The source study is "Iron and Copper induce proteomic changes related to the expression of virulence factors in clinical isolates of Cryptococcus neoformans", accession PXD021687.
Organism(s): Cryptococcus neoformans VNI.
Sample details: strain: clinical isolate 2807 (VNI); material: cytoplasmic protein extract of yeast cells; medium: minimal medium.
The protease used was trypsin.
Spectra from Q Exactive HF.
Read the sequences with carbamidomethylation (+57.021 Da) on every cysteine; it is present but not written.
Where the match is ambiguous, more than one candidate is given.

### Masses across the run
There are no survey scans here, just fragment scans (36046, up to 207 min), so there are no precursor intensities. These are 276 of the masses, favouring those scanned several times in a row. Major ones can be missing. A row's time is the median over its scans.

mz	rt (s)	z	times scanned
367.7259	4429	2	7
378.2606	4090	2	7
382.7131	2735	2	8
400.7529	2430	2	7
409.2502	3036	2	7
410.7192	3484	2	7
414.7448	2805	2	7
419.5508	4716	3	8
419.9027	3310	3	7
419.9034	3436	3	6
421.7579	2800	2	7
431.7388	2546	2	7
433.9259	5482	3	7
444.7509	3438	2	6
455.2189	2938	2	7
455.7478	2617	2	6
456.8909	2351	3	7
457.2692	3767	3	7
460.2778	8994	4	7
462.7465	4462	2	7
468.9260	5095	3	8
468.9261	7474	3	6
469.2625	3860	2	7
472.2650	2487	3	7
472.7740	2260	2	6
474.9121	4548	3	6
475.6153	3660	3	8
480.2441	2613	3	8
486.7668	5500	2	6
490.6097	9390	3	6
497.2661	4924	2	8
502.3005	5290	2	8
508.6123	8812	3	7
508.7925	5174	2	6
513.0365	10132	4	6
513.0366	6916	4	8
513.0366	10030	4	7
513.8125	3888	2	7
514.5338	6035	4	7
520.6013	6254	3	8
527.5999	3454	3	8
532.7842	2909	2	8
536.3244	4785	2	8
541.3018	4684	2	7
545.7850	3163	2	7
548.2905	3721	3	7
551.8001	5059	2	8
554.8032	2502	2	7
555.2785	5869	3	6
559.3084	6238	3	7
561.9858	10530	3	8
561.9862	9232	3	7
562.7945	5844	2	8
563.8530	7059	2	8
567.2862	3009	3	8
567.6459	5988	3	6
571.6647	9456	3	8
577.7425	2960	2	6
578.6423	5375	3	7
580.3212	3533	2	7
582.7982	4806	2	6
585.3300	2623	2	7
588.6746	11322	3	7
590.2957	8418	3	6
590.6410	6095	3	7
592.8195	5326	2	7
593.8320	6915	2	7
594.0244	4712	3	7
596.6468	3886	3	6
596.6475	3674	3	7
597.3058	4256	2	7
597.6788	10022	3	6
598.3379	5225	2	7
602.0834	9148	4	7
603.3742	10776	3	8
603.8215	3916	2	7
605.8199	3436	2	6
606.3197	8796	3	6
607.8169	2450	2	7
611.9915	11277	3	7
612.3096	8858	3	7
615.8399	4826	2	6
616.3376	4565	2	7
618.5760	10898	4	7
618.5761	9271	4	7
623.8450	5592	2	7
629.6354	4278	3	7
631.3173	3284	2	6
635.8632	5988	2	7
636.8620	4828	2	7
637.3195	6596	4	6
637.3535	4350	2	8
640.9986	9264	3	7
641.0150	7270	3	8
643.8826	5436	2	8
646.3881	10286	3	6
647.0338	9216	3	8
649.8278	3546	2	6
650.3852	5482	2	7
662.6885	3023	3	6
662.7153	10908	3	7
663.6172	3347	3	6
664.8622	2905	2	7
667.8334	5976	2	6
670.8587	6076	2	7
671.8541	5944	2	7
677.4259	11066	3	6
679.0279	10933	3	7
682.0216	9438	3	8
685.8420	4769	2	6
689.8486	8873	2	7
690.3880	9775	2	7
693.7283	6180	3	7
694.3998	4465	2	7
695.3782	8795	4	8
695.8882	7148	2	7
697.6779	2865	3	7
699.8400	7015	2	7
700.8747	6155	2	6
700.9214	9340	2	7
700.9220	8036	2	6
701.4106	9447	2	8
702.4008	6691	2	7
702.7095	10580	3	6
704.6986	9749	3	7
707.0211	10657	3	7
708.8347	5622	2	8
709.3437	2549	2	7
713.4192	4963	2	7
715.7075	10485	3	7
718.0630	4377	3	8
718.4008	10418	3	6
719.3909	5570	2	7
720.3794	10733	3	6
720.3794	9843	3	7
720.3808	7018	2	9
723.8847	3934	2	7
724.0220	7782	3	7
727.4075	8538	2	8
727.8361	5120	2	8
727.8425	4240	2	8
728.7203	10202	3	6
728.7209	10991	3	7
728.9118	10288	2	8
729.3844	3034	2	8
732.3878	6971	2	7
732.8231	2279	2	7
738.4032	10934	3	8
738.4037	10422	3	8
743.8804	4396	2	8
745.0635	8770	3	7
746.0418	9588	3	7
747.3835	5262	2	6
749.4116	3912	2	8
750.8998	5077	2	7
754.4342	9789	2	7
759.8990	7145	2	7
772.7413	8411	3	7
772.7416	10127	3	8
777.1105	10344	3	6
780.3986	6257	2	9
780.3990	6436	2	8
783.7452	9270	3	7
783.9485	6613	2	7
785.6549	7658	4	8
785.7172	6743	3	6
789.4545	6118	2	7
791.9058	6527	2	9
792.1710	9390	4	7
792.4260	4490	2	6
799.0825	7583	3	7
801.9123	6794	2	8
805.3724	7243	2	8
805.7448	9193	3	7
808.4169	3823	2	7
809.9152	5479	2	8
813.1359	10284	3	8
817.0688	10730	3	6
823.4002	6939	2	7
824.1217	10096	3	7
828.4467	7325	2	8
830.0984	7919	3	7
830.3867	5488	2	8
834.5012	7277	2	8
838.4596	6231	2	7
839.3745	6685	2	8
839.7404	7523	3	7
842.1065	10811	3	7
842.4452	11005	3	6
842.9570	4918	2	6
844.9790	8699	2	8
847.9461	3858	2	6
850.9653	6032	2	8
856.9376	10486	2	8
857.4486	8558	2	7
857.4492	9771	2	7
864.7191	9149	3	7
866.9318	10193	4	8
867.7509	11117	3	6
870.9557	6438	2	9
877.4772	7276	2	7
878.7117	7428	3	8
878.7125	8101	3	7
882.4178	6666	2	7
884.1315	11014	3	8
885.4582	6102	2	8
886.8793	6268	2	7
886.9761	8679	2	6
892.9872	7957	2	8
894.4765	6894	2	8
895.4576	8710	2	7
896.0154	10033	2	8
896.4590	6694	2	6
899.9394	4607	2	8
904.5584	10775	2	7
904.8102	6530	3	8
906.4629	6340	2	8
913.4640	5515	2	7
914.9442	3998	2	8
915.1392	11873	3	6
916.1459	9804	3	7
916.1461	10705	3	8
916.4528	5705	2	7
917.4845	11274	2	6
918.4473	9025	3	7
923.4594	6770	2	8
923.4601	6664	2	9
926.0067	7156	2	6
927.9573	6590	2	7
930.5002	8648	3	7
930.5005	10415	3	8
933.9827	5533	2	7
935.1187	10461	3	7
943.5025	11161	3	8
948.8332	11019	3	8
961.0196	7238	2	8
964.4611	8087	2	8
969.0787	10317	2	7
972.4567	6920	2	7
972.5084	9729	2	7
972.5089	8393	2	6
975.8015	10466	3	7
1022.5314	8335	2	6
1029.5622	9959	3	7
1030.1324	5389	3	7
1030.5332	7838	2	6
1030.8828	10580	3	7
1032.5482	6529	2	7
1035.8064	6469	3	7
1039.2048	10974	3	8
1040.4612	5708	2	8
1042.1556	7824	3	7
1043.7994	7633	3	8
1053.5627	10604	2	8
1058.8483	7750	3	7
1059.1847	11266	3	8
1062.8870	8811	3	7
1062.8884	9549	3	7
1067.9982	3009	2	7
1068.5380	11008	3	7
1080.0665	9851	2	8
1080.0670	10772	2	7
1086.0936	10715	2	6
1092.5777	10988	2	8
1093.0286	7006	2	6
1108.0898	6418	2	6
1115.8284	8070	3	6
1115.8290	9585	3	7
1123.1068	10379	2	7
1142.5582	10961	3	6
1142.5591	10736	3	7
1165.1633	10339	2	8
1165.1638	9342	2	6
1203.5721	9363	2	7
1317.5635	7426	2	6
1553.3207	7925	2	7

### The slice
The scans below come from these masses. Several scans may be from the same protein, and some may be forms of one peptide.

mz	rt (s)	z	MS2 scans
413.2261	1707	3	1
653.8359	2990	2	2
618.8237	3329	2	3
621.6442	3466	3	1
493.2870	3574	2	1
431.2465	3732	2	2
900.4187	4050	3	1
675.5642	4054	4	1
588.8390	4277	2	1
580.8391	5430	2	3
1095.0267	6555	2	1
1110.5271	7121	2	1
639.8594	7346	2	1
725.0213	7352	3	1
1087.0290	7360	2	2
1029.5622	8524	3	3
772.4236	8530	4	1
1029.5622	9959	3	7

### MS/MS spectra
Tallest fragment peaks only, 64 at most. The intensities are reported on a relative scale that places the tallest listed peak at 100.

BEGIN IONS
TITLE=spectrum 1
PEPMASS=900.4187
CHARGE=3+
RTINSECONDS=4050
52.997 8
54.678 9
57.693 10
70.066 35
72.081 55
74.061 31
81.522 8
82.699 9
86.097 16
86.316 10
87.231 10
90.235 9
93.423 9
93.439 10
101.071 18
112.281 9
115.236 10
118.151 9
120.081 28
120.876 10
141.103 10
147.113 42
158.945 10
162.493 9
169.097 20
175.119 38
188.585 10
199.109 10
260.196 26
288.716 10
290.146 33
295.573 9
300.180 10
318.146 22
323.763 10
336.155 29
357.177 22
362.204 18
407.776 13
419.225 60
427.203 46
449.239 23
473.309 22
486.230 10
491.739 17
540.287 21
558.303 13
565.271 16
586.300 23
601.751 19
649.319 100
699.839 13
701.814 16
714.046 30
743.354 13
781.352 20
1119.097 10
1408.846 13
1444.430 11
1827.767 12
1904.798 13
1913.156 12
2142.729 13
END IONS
Peaks accounted for:
70.066,P immonium
72.081,V immonium
74.061,T immonium
86.097,L/I immonium
101.071,Q immonium
120.081,F immonium
141.103,internal PA-CO
169.097,internal PA
175.119,y1
199.109,internal TP
290.146,y2
318.146,b3-H2O
336.155,b3
362.204,internal TFI
427.203,y3
449.239,b4
491.739,y8(2+)
540.287,y4
558.303,a5
565.271,y9(2+)
586.300,b5
601.751,b11(2+)
649.319,y11(2+)
699.839,y12(2+)
701.814,b13(2+)
Matches:
1) STFIHGEEGEDVTPAFGQQEIHDR (very high, 99%)
Protein: RAN protein binding protein (CNAG_03722, J9VGF1)

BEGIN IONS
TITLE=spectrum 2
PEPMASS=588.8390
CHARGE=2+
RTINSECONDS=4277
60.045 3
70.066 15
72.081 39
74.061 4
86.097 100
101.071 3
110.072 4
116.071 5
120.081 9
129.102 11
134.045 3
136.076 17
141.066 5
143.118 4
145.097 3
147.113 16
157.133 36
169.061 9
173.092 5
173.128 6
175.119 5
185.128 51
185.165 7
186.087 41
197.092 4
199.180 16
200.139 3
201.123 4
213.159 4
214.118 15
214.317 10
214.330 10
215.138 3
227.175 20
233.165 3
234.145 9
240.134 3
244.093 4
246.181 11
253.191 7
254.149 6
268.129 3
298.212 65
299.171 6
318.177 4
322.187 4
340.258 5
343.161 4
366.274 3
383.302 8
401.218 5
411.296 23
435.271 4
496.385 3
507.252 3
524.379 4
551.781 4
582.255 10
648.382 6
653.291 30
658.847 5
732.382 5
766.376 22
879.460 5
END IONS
Peaks accounted for:
60.045,S immonium
86.097,L/I immonium
129.102,y1-H2O
147.113,y1
157.133,a2
185.128,b2
186.087,internal AN
199.180,internal LL-CO
227.175,internal LL
234.145,y2
298.212,b3
299.171,internal LAN
340.258,internal LLL
383.302,a4
411.296,b4
496.385,a5
524.379,b5
582.255,y5
653.291,y6
766.376,y7
879.460,y8
Matches:
1) ALLLLANM(ox)SSK (very high, 99%)
Protein: Orotidine 5'-phosphate decarboxylase (CNAG_04961, J9VIF2)

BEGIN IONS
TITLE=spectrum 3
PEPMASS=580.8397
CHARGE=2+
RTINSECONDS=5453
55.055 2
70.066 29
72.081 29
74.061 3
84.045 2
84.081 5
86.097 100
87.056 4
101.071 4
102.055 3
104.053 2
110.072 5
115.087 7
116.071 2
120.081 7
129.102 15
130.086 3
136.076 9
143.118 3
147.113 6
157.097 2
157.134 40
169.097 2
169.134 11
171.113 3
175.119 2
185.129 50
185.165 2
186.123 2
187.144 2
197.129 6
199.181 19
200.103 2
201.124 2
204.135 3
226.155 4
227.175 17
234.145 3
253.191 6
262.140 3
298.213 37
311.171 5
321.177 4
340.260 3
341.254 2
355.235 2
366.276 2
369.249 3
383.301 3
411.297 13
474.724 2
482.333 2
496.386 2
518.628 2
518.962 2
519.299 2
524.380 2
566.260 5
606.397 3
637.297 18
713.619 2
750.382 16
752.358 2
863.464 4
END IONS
Relative to scan 2, the neutral mass is about 16.00 Da lighter. Recurring here: scan 2's b2, b3, b4, b5, y1 and y2. Moved by the same mass: that scan's y5 to 566.260, y6 to 637.297, y7 to 750.382, y8 to 863.464.
Peaks accounted for:
84.081,K-NH3 immonium
86.097,L/I immonium
87.056,N immonium
104.053,M immonium
129.102,y1-H2O
130.086,y1-NH3
147.113,y1
157.134,a2
185.129,b2
199.181,internal LL-CO
227.175,internal LL
234.145,y2
298.213,b3
321.177,y3
340.260,internal LLL
383.301,a4
411.297,b4
496.386,a5
524.380,b5
566.260,y5
637.297,y6
750.382,y7
863.464,y8
Matches:
1) ALLLLANMSSK (very high, 99%)
Protein: Orotidine 5'-phosphate decarboxylase (CNAG_04961, J9VIF2)

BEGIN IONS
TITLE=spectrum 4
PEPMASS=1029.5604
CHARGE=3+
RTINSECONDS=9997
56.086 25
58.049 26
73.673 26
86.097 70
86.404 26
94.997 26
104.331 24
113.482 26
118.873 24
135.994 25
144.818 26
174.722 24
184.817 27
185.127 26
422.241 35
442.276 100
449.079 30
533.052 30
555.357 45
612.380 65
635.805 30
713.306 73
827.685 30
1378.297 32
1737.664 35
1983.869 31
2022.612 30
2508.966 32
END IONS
Peaks accounted for:
86.097,L/I immonium
185.127,b2
422.241,internal PGPGI
442.276,y4
555.357,y5
612.380,y6
Matches:
1) IASWSDLTNAHSVPGPGIITGLSSIGLPLGR (low, 60%)
2) other (low, 40%)
Protein: Orotidine 5'-phosphate decarboxylase (CNAG_04961, J9VIF2), if the peptide is right

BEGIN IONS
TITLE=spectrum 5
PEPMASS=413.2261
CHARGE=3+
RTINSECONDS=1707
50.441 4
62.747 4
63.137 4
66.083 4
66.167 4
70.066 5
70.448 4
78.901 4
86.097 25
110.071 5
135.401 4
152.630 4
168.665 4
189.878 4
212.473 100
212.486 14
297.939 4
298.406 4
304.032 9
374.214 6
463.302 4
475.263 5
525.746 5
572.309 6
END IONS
Peaks accounted for:
70.066,P immonium
86.097,L/I immonium
110.071,H immonium
374.214,y3
475.263,y4
572.309,y5
Matches:
1) ISLHTNPTAQR (high, 90%)
Protein: Orotidine 5'-phosphate decarboxylase (CNAG_04961, J9VIF2)

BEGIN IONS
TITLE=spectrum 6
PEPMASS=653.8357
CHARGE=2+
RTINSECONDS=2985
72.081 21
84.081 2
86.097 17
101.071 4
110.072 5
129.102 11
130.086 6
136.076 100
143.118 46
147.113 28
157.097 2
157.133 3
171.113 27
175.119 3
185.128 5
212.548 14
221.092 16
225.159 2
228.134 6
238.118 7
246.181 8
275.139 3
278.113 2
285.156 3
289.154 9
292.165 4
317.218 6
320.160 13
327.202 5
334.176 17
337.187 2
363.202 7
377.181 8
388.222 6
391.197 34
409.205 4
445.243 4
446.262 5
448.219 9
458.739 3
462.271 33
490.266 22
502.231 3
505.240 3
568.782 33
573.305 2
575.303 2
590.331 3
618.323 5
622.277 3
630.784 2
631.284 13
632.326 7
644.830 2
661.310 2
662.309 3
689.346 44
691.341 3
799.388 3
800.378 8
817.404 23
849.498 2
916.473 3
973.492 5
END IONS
Peaks accounted for:
72.081,V immonium
84.081,K-NH3 immonium
86.097,L/I immonium
101.071,Q immonium
129.102,y1-H2O
130.086,y1-NH3
136.076,Y immonium
143.118,a2
147.113,y1
157.097,internal GV
171.113,b2
221.092,internal YG
228.134,internal VQ
246.181,y2
285.156,internal GVQ
317.218,y3
320.160,internal YGV
334.176,b3
363.202,a4
391.197,b4
409.205,y8(2+)
446.262,y4
448.219,internal YGVQ
458.739,y9(2+)
462.271,a5
490.266,b5
568.782,y11(2+)
575.303,y5
590.331,a6
618.323,b6
632.326,y6
644.830,parent-H2O(2+)
689.346,y7
799.388,y8-H2O
800.378,y8-NH3
817.404,y8
916.473,y9
973.492,y10
Matches:
1) GIYGVQGGEEAVK (very high, 99%)
Protein: Orotidine 5'-phosphate decarboxylase (CNAG_04961, J9VIF2)

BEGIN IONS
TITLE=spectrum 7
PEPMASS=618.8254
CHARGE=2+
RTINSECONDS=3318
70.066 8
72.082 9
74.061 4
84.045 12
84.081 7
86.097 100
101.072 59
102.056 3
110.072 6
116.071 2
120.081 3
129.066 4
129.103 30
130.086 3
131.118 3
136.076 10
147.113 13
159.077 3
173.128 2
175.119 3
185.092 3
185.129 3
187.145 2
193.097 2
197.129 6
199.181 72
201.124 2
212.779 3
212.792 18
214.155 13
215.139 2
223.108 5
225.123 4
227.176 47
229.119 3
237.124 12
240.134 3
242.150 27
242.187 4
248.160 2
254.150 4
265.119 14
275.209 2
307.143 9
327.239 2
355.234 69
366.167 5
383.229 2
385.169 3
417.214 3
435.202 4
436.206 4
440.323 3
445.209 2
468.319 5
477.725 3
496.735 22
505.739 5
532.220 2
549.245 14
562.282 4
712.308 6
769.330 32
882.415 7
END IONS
Peaks accounted for:
84.045,Q-NH3 immonium
84.081,K-NH3 immonium
86.097,L/I immonium
101.072,Q immonium
129.103,y1-H2O
130.086,y1-NH3
136.076,Y immonium
147.113,y1
199.181,a2
214.155,internal LQ-CO
227.176,b2
242.150,internal LQ
307.143,y2
327.239,a3
355.234,b3
385.169,y6(2+)
435.202,y3
440.323,a4
468.319,b4
505.739,y8(2+)
532.220,y4-NH3
549.245,y4
562.282,y9(2+)
712.308,y5
769.330,y6
882.415,y7
Matches:
1) ILQIGYNQCK (very high, 99%)
Protein: RAN protein binding protein (CNAG_03722, J9VGF1)

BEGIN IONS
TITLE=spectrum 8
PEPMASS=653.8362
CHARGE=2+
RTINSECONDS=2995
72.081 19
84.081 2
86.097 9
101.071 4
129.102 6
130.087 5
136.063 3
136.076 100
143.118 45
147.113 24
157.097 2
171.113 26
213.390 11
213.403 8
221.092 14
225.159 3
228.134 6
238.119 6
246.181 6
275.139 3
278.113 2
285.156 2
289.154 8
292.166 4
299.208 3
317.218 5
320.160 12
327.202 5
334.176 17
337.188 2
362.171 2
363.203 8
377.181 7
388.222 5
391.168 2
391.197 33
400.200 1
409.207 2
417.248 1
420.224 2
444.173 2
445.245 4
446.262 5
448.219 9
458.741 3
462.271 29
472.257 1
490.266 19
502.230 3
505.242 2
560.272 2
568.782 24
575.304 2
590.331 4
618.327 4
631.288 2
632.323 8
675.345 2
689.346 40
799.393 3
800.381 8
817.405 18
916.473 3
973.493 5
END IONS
The same precursor as scan 6 and at about the same time. Shared peaks include that scan's y6, y7, y8, y8(2+), y9, y9(2+), y10 and y11(2+).
Peaks accounted for:
72.081,V immonium
84.081,K-NH3 immonium
86.097,L/I immonium
101.071,Q immonium
129.102,y1-H2O
130.087,y1-NH3
136.076,Y immonium
143.118,a2
147.113,y1
157.097,internal GV
171.113,b2
221.092,internal YG
228.134,internal VQ
246.181,y2
285.156,internal GVQ
299.208,y3-H2O
317.218,y3
320.160,internal YGV
334.176,b3
363.203,a4
391.197,b4
400.200,y8-H2O(2+)
409.207,y8(2+)
446.262,y4
448.219,internal YGVQ
458.741,y9(2+)
462.271,a5
472.257,b5-H2O
490.266,b5
560.272,y11-NH3(2+)
568.782,y11(2+)
575.304,y5
590.331,a6
618.327,b6
632.323,y6
675.345,b7
689.346,y7
799.393,y8-H2O
800.381,y8-NH3
817.405,y8
916.473,y9
973.493,y10
Matches:
1) GIYGVQGGEEAVK (very high, 99%)
Protein: Orotidine 5'-phosphate decarboxylase (CNAG_04961, J9VIF2)

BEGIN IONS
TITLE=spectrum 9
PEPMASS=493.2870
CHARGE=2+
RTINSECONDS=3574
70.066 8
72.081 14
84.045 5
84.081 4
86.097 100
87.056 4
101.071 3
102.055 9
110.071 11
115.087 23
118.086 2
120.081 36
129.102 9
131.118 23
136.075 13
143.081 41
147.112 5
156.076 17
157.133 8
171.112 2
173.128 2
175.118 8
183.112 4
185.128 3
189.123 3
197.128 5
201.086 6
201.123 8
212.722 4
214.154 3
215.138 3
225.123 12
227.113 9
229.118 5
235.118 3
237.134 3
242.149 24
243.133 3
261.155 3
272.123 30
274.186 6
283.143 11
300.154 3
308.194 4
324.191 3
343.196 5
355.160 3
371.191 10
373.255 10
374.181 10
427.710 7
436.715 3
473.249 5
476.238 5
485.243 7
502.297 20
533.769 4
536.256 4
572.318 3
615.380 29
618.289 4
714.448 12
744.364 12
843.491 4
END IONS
Peaks accounted for:
72.081,V immonium
84.045,E-H2O immonium
86.097,L/I immonium
102.055,E immonium
115.087,a2
143.081,b2
175.118,y1
201.086,internal AE
201.123,internal EV-CO
215.138,internal LE-CO
225.123,internal LE-H2O
229.118,internal EV
243.133,internal LE
272.123,b3
274.186,y2
300.154,internal AEV
308.194,y5(2+)
343.196,a4
371.191,b4
373.255,y3
502.297,y4
615.380,y5
714.448,y6
843.491,y7
Matches:
1) AAEVLEVVR (very high, 99%)
Protein: Orotidine 5'-phosphate decarboxylase (CNAG_04961, J9VIF2)

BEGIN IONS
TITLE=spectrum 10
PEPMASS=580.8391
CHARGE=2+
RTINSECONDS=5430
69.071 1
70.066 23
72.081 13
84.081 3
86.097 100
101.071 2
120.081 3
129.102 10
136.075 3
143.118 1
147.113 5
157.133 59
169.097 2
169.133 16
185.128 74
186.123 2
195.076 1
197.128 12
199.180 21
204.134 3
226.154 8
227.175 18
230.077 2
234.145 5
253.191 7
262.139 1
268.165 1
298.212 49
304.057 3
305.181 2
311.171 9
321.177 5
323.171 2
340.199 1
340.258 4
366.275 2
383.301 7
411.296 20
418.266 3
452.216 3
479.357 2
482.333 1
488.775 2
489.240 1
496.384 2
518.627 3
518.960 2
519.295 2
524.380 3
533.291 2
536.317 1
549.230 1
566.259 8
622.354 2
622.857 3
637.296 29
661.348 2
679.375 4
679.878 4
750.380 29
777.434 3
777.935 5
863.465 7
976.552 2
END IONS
The same precursor as scan 3 and at about the same time. The peaks in common include scan 3's b5, y1, y2, y3, y5, y6, y7 and y8.
Peaks accounted for:
84.081,K-NH3 immonium
86.097,L/I immonium
129.102,y1-H2O
147.113,y1
157.133,a2
185.128,b2
199.180,internal LL-CO
227.175,internal LL
234.145,y2
298.212,b3
321.177,y3
340.258,internal LLL
383.301,a4
411.296,b4
452.216,y4
488.775,y9(2+)
496.384,a5
524.380,b5
536.317,y10-H2O(2+)
549.230,y5-NH3
566.259,y5
637.296,y6
750.380,y7
863.465,y8
976.552,y9
Matches:
1) ALLLLANMSSK (very high, 99%)
Protein: Orotidine 5'-phosphate decarboxylase (CNAG_04961, J9VIF2)

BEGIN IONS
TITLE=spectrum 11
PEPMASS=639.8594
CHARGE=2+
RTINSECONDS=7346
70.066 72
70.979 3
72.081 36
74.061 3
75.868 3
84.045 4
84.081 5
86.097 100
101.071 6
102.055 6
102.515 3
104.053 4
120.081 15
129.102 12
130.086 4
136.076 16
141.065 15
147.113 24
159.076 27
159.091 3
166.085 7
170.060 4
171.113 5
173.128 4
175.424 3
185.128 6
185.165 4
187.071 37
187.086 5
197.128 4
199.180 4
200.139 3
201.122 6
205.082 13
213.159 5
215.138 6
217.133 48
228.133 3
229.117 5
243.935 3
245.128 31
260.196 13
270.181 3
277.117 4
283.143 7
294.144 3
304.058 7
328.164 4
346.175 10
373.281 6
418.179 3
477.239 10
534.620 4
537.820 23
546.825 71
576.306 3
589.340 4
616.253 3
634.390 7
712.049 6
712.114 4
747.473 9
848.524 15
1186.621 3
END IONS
Peaks accounted for:
70.066,P immonium
74.061,T immonium
84.045,E-H2O immonium
84.081,K-NH3 immonium
86.097,L/I immonium
102.055,E immonium
120.081,F immonium
129.102,y1-H2O
130.086,y1-NH3
147.113,y1
159.076,a2
187.071,b2
197.128,internal TL-H2O
200.139,internal LN-CO
215.138,internal TL
217.133,internal PF-CO
228.133,internal LN
245.128,internal PF
260.196,y2
328.164,internal PFT-H2O
346.175,internal PFT
373.281,y3
537.820,y9-H2O(2+)
546.825,y9(2+)
634.390,y5
747.473,y6
848.524,y7
Matches:
1) GEPFTLNFLLK (very high, 99%)
Protein: Glyoxal oxidase (CNAG_05731, J9VTX0)

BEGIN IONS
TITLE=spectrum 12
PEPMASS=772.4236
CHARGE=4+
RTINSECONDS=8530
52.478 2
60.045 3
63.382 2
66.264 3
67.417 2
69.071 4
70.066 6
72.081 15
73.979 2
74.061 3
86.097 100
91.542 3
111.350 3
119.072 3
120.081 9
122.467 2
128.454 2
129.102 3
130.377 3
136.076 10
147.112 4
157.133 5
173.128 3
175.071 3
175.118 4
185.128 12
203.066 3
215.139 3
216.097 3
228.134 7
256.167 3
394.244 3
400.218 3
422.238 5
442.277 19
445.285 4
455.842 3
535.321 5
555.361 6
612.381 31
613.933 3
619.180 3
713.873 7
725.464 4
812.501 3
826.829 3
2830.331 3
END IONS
Peaks accounted for:
60.045,S immonium
70.066,P immonium
72.081,V immonium
74.061,T immonium
86.097,L/I immonium
157.133,a2
175.071,internal SS
175.118,y1
185.128,b2
203.066,internal SD
215.139,internal LT
216.097,internal TN
400.218,internal LTNA
422.238,internal PGPGI
442.277,y4
535.321,y11(2+)
555.361,y5
612.381,y6
725.464,y7
812.501,y8
Matches:
1) IASWSDLTNAHSVPGPGIITGLSSIGLPLGR (high, 90%)
Protein: Orotidine 5'-phosphate decarboxylase (CNAG_04961, J9VIF2)

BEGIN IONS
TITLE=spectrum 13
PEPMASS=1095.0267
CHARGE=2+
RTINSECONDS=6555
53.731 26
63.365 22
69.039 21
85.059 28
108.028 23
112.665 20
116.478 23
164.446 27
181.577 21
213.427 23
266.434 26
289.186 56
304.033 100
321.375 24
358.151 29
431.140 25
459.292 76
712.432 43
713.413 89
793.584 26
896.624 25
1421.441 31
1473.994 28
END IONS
Peaks accounted for:
289.186,y3
431.140,internal DEGE
459.292,y5
712.432,y8
Matches:
1) VDEGEEGDWLIM(ox)SPGVGLAAK (low, 60%)
2) other (low, 40%)
Protein: Orotidine 5'-phosphate decarboxylase (CNAG_04961, J9VIF2), if the peptide is right

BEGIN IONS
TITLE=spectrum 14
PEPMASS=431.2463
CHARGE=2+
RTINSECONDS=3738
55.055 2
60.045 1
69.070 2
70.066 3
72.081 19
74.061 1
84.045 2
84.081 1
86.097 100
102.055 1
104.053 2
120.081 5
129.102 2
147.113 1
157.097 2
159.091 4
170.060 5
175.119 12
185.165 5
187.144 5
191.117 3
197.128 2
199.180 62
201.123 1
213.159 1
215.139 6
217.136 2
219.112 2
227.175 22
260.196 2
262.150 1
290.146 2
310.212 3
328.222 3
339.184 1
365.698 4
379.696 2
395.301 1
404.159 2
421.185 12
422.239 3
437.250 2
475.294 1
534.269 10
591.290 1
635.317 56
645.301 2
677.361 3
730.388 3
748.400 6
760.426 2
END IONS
Peaks accounted for:
74.061,T immonium
86.097,L/I immonium
104.053,M immonium
175.119,y1
187.144,internal LT-CO
197.128,internal LT-H2O
199.180,a2
215.139,internal LT
227.175,b2
290.146,y2
310.212,b3-H2O
328.222,b3
365.698,y6-H2O(2+)
404.159,y3-NH3
421.185,y3
422.239,parent-H2O(2+)
534.269,y4
635.317,y5
730.388,y6-H2O
748.400,y6
Matches:
1) ILTIMDR (very high, 99%)
Protein: Orotidine 5'-phosphate decarboxylase (CNAG_04961, J9VIF2)

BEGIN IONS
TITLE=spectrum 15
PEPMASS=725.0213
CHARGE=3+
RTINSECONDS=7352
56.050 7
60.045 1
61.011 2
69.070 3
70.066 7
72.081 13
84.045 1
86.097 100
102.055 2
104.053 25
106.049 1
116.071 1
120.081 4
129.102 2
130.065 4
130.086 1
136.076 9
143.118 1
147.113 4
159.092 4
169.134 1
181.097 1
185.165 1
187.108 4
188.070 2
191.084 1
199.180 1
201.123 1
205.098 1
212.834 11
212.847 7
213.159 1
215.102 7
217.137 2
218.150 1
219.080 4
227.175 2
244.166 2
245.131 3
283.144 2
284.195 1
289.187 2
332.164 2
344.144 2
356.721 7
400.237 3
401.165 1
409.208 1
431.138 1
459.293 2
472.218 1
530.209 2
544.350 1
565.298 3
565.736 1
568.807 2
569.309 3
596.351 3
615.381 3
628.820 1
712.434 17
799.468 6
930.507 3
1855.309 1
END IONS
Peaks accounted for:
60.045,S immonium
70.066,P immonium
72.081,V immonium
84.045,E-H2O immonium
86.097,L/I immonium
102.055,E immonium
104.053,M immonium
129.102,y1-H2O
130.086,y1-NH3
147.113,y1
159.092,W immonium
187.108,a2
191.084,internal MS-CO
199.180,internal LI-CO
201.123,y2-NH3
215.102,b2
217.137,internal IM-CO
218.150,y2
219.080,internal MS
227.175,internal LI
245.131,internal IM
289.187,y3
332.164,internal IMS
344.144,b3
356.721,y8(2+)
400.237,y9(2+)
401.165,b4
431.138,internal DEGE
459.293,y5
472.218,internal GDWL
530.209,b5
615.381,y7
712.434,y8
799.468,y9
930.507,y10
Matches:
1) VDEGEEGDWLIMSPGVGLAAK (very high, 99%)
Protein: Orotidine 5'-phosphate decarboxylase (CNAG_04961, J9VIF2)

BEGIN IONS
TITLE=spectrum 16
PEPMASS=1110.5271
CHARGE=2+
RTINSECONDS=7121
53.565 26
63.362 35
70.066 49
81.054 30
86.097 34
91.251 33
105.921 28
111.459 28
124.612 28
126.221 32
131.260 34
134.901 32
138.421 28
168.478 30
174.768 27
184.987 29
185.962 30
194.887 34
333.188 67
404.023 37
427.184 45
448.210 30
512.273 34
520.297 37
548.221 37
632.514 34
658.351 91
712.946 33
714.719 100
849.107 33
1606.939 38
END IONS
Peaks accounted for:
70.066,P immonium
86.097,L/I immonium
333.188,y3
427.184,internal PDVD
448.210,y4
512.273,b5
658.351,y6
Matches:
1) ISPDVDLTWYQEDPLDTGR (low, 60%)
2) other (low, 40%)
Protein: Glyoxal oxidase (CNAG_05731, J9VTX0), if the peptide is right

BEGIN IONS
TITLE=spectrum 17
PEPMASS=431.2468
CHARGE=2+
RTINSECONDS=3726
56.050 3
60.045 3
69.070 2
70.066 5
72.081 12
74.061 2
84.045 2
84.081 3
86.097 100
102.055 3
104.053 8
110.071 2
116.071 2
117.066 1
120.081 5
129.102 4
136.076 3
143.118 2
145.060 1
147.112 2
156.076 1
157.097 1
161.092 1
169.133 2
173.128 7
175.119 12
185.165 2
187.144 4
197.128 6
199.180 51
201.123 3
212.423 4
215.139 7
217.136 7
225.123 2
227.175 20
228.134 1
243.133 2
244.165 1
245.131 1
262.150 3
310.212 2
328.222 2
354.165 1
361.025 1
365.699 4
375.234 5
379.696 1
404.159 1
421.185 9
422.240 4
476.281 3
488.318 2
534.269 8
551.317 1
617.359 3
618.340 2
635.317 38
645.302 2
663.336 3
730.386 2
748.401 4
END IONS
Same precursor as scan 14 and at about the same time. Recurring here: scan 14's b2, b3, y1, y3, y4, y5 and y6.
Peaks accounted for:
74.061,T immonium
86.097,L/I immonium
104.053,M immonium
175.119,y1
187.144,internal LT-CO
197.128,internal LT-H2O
199.180,a2
215.139,internal LT
217.136,internal IM-CO
227.175,b2
245.131,internal IM
310.212,b3-H2O
328.222,b3
365.699,y6-H2O(2+)
404.159,y3-NH3
421.185,y3
422.240,parent-H2O(2+)
534.269,y4
635.317,y5
730.386,y6-H2O
748.401,y6
Matches:
1) ILTIMDR (high, 95%)
Protein: Orotidine 5'-phosphate decarboxylase (CNAG_04961, J9VIF2)

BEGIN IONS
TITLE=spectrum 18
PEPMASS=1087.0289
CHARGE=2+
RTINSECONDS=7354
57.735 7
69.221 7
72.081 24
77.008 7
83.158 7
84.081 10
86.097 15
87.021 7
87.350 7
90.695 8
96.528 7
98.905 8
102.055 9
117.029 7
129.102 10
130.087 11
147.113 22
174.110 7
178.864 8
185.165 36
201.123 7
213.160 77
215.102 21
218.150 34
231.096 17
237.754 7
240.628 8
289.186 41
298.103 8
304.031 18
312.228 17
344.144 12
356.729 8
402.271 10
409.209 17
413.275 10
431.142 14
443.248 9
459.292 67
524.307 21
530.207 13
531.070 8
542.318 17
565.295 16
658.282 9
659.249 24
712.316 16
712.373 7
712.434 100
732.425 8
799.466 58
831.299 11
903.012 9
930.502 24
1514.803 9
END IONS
Same neutral mass as scan 15, in a different charge state and at about the same time. Shared peaks include scan 15's b5, y1, y2, y3, y5, y8, y9 and y10.
Peaks accounted for:
72.081,V immonium
84.081,K-NH3 immonium
86.097,L/I immonium
102.055,E immonium
129.102,y1-H2O
130.087,y1-NH3
147.113,y1
201.123,y2-NH3
215.102,b2
218.150,y2
289.186,y3
344.144,b3
402.271,y4
431.142,internal DEGE
459.292,y5
530.207,b5
659.249,b6
712.434,y8
799.466,y9
831.299,b8
930.502,y10
1514.803,y15
Matches:
1) VDEGEEGDWLIMSPGVGLAAK (very high, 99%)
Protein: Orotidine 5'-phosphate decarboxylase (CNAG_04961, J9VIF2)

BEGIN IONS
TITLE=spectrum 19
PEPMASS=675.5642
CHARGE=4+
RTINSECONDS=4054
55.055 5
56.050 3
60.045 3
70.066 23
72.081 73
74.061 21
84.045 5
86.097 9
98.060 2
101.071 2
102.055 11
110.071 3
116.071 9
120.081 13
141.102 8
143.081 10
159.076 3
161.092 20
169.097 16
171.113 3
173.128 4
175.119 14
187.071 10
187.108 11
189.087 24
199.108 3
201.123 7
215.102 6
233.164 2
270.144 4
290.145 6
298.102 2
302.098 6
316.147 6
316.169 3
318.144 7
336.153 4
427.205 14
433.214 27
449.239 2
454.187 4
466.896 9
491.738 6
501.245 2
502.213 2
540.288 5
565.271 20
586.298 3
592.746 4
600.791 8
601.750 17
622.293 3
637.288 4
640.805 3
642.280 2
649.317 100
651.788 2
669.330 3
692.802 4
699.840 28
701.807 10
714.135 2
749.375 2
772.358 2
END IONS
The same neutral mass as scan 1, at another charge and at about the same time. The peaks in common include that scan's y1, y2, y3, y4, y8(2+), y9(2+), y11(2+) and y12(2+).
Peaks accounted for:
60.045,a1
70.066,P immonium
72.081,V immonium
74.061,T immonium
84.045,E-H2O immonium
86.097,L/I immonium
101.071,Q immonium
102.055,E immonium
110.071,H immonium
120.081,F immonium
141.102,internal PA-CO
159.076,internal GE-CO
161.092,a2
169.097,internal PA
171.113,internal TP-CO
173.128,internal VT-CO
175.119,y1
187.071,internal GE
187.108,internal DV-CO
189.087,b2
199.108,internal TP
201.123,internal VT
215.102,internal DV
270.144,internal TPA
290.145,y2
302.098,internal GED
316.147,internal DVT
318.144,b3-H2O
336.153,b3
427.205,y3
433.214,y11(3+)
449.239,b4
466.896,y12(3+)
491.738,y8(2+)
501.245,internal PAFGQ
540.288,y4
565.271,y9(2+)
586.298,b5
592.746,b11-H2O(2+)
600.791,y10(2+)
601.750,b11(2+)
640.805,y11-NH3(2+)
642.280,b12-H2O(2+)
649.317,y11(2+)
669.330,y5
692.802,b13-H2O(2+)
699.840,y12(2+)
701.807,b13(2+)
749.375,y13(2+)
772.358,b7
Matches:
1) STFIHGEEGEDVTPAFGQQEIHDR (very high, 99%)
Protein: RAN protein binding protein (CNAG_03722, J9VGF1)

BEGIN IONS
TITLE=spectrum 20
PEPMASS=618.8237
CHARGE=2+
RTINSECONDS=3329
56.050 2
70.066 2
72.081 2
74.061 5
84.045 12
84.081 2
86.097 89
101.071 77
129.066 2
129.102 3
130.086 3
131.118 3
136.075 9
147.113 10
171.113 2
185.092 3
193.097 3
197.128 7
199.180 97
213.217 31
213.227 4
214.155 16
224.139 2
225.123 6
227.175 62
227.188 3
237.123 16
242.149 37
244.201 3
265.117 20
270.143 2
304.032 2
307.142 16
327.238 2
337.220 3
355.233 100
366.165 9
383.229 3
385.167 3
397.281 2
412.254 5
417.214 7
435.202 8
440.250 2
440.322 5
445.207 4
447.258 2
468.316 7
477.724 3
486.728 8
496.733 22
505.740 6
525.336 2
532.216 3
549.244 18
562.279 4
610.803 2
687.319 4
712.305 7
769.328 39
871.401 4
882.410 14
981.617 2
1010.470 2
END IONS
The same precursor as scan 7 and at about the same time. The peaks in common include scan 7's y3, y4, y5, y6, y6(2+), y7, y8(2+) and y9(2+).
Peaks accounted for:
84.045,Q-NH3 immonium
84.081,K-NH3 immonium
86.097,L/I immonium
101.071,Q immonium
129.102,y1-H2O
130.086,y1-NH3
136.075,Y immonium
147.113,y1
171.113,internal IG
199.180,a2
214.155,internal LQ-CO
227.175,b2
242.149,internal LQ
307.142,y2
327.238,a3
337.220,b3-H2O
355.233,b3
385.167,y6(2+)
412.254,internal LQIG
435.202,y3
440.322,a4
468.316,b4
505.740,y8(2+)
525.336,b5
532.216,y4-NH3
549.244,y4
562.279,y9(2+)
712.305,y5
769.328,y6
882.410,y7
1010.470,y8
Matches:
1) ILQIGYNQCK (very high, 99%)
Protein: RAN protein binding protein (CNAG_03722, J9VGF1)

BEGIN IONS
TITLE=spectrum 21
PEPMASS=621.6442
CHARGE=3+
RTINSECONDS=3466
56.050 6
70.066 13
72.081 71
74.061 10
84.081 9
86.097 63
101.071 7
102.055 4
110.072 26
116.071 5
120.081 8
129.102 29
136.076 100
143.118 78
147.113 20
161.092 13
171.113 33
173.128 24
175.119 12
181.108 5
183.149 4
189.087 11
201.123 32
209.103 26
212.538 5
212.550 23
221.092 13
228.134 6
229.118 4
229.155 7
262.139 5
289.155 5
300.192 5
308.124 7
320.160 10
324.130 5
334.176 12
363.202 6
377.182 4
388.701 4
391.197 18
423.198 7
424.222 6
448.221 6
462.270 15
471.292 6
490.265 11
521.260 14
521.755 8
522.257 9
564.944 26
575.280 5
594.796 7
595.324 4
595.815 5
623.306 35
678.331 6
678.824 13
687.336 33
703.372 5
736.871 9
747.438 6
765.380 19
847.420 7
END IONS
Relative to scan 8, the neutral mass is about 556.25 Da heavier. The peaks in common include scan 8's b2, b3, b4 and b5. Shifted by that mass, divided by the ion's charge: scan 8's y1 to 703.372 (y6 here), y8(2+) to 687.336 (y13(2+) here), y9(2+) to 736.871 (y14(2+) here).
Peaks accounted for:
72.081,V immonium
84.081,K-NH3 immonium
86.097,L/I immonium
101.071,Q immonium
102.055,E immonium
136.076,Y immonium
143.118,a2
171.113,b2
175.119,y1
221.092,internal YG
228.134,internal VQ
320.160,internal YGV
334.176,b3
363.202,a4
391.197,b4
448.221,internal YGVQ
462.270,a5
490.265,b5
564.944,y16(3+)
575.280,y5
594.796,y11(2+)
623.306,y12(2+)
678.331,y13-H2O(2+)
678.824,y13-NH3(2+)
687.336,y13(2+)
703.372,y6
736.871,y14(2+)
765.380,y15(2+)
Matches:
1) GIYGVQGGEEAVKAEAER (very high, 99%)
Protein: Orotidine 5'-phosphate decarboxylase (CNAG_04961, J9VIF2)

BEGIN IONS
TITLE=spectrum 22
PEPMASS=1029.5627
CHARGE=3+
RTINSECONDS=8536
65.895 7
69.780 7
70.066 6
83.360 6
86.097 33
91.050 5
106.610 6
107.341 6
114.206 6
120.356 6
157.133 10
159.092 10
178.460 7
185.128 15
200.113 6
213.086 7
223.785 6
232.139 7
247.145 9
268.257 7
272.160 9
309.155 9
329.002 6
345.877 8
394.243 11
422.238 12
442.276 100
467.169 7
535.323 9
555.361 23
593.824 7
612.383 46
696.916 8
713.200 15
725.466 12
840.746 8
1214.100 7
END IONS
The same neutral mass as scan 12, at another charge and at about the same time. Shared peaks include scan 12's b2, y4, y5, y6, y7 and y11(2+).
Peaks accounted for:
70.066,P immonium
86.097,L/I immonium
157.133,a2
159.092,W immonium
185.128,b2
232.139,y2
272.160,b3
309.155,internal PGPG
422.238,internal PGPGI
442.276,y4
535.323,y11(2+)
555.361,y5
612.383,y6
725.466,y7
Matches:
1) IASWSDLTNAHSVPGPGIITGLSSIGLPLGR (high, 90%)
Protein: Orotidine 5'-phosphate decarboxylase (CNAG_04961, J9VIF2)

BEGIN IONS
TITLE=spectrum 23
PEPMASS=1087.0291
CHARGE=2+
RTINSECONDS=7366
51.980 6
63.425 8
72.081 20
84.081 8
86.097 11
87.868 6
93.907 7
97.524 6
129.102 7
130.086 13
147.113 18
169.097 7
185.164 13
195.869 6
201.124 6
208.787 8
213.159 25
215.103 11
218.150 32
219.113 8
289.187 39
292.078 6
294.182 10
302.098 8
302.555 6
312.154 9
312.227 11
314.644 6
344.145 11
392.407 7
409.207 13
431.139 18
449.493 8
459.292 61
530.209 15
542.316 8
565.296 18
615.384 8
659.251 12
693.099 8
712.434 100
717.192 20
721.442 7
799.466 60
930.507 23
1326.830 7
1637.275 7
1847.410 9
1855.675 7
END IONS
Same precursor as scan 18 and at about the same time. Recurring here: that scan's b6, y1, y2, y3, y5, y8, y9 and y10.
Peaks accounted for:
72.081,V immonium
84.081,K-NH3 immonium
86.097,L/I immonium
129.102,y1-H2O
130.086,y1-NH3
147.113,y1
201.124,y2-NH3
215.103,b2
218.150,y2
289.187,y3
302.098,internal DEG
344.145,b3
431.139,internal DEGE
459.292,y5
530.209,b5
615.384,y7
659.251,b6
712.434,y8
799.466,y9
930.507,y10
Matches:
1) VDEGEEGDWLIMSPGVGLAAK (very high, 99%)
Protein: Orotidine 5'-phosphate decarboxylase (CNAG_04961, J9VIF2)

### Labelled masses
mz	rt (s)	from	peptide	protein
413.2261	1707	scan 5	ISLHTNPTAQR	Orotidine 5'-phosphate decarboxylase (J9VIF2)
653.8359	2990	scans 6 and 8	GIYGVQGGEEAVK	Orotidine 5'-phosphate decarboxylase (J9VIF2)
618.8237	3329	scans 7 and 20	ILQIGYNQCK	RAN protein binding protein (J9VGF1)
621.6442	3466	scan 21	GIYGVQGGEEAVKAEAER	Orotidine 5'-phosphate decarboxylase (J9VIF2)
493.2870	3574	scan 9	AAEVLEVVR	Orotidine 5'-phosphate decarboxylase (J9VIF2)
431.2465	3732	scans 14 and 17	ILTIMDR	Orotidine 5'-phosphate decarboxylase (J9VIF2)
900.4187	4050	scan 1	STFIHGEEGEDVTPAFGQQEIHDR	RAN protein binding protein (J9VGF1)
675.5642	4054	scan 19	STFIHGEEGEDVTPAFGQQEIHDR	RAN protein binding protein (J9VGF1)
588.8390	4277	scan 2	ALLLLANM(ox)SSK	Orotidine 5'-phosphate decarboxylase (J9VIF2)
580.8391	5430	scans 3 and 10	ALLLLANMSSK	Orotidine 5'-phosphate decarboxylase (J9VIF2)
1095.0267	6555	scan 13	VDEGEEGDWLIM(ox)SPGVGLAAK (uncertain)	Orotidine 5'-phosphate decarboxylase (J9VIF2), if the peptide is right
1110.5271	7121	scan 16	ISPDVDLTWYQEDPLDTGR (uncertain)	Glyoxal oxidase (J9VTX0), if the peptide is right
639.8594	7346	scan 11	GEPFTLNFLLK	Glyoxal oxidase (J9VTX0)
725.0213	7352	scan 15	VDEGEEGDWLIMSPGVGLAAK	Orotidine 5'-phosphate decarboxylase (J9VIF2)
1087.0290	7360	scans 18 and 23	VDEGEEGDWLIMSPGVGLAAK	Orotidine 5'-phosphate decarboxylase (J9VIF2)
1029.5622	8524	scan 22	IASWSDLTNAHSVPGPGIITGLSSIGLPLGR	Orotidine 5'-phosphate decarboxylase (J9VIF2)
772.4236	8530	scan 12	IASWSDLTNAHSVPGPGIITGLSSIGLPLGR	Orotidine 5'-phosphate decarboxylase (J9VIF2)
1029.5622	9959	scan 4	IASWSDLTNAHSVPGPGIITGLSSIGLPLGR (uncertain)	Orotidine 5'-phosphate decarboxylase (J9VIF2), if the peptide is right

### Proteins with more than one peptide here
- Scans 1, 7, 19 and 20: 2 peptides of RAN protein binding protein (CNAG_03722, J9VGF1). These scans cover residues 71-104 of its 544 residues.
- Scans 2, 3, 5, 6, 8, 9, 10, 12, 14, 15, 17, 18, 21, 22 and 23: 8 peptides of Orotidine 5'-phosphate decarboxylase (CNAG_04961, J9VIF2). These scans cover residues 14-31, 45-53, 115-156, 189-209 and 237-254 of its 270 residues. Scans 4 and 13 may belong here too.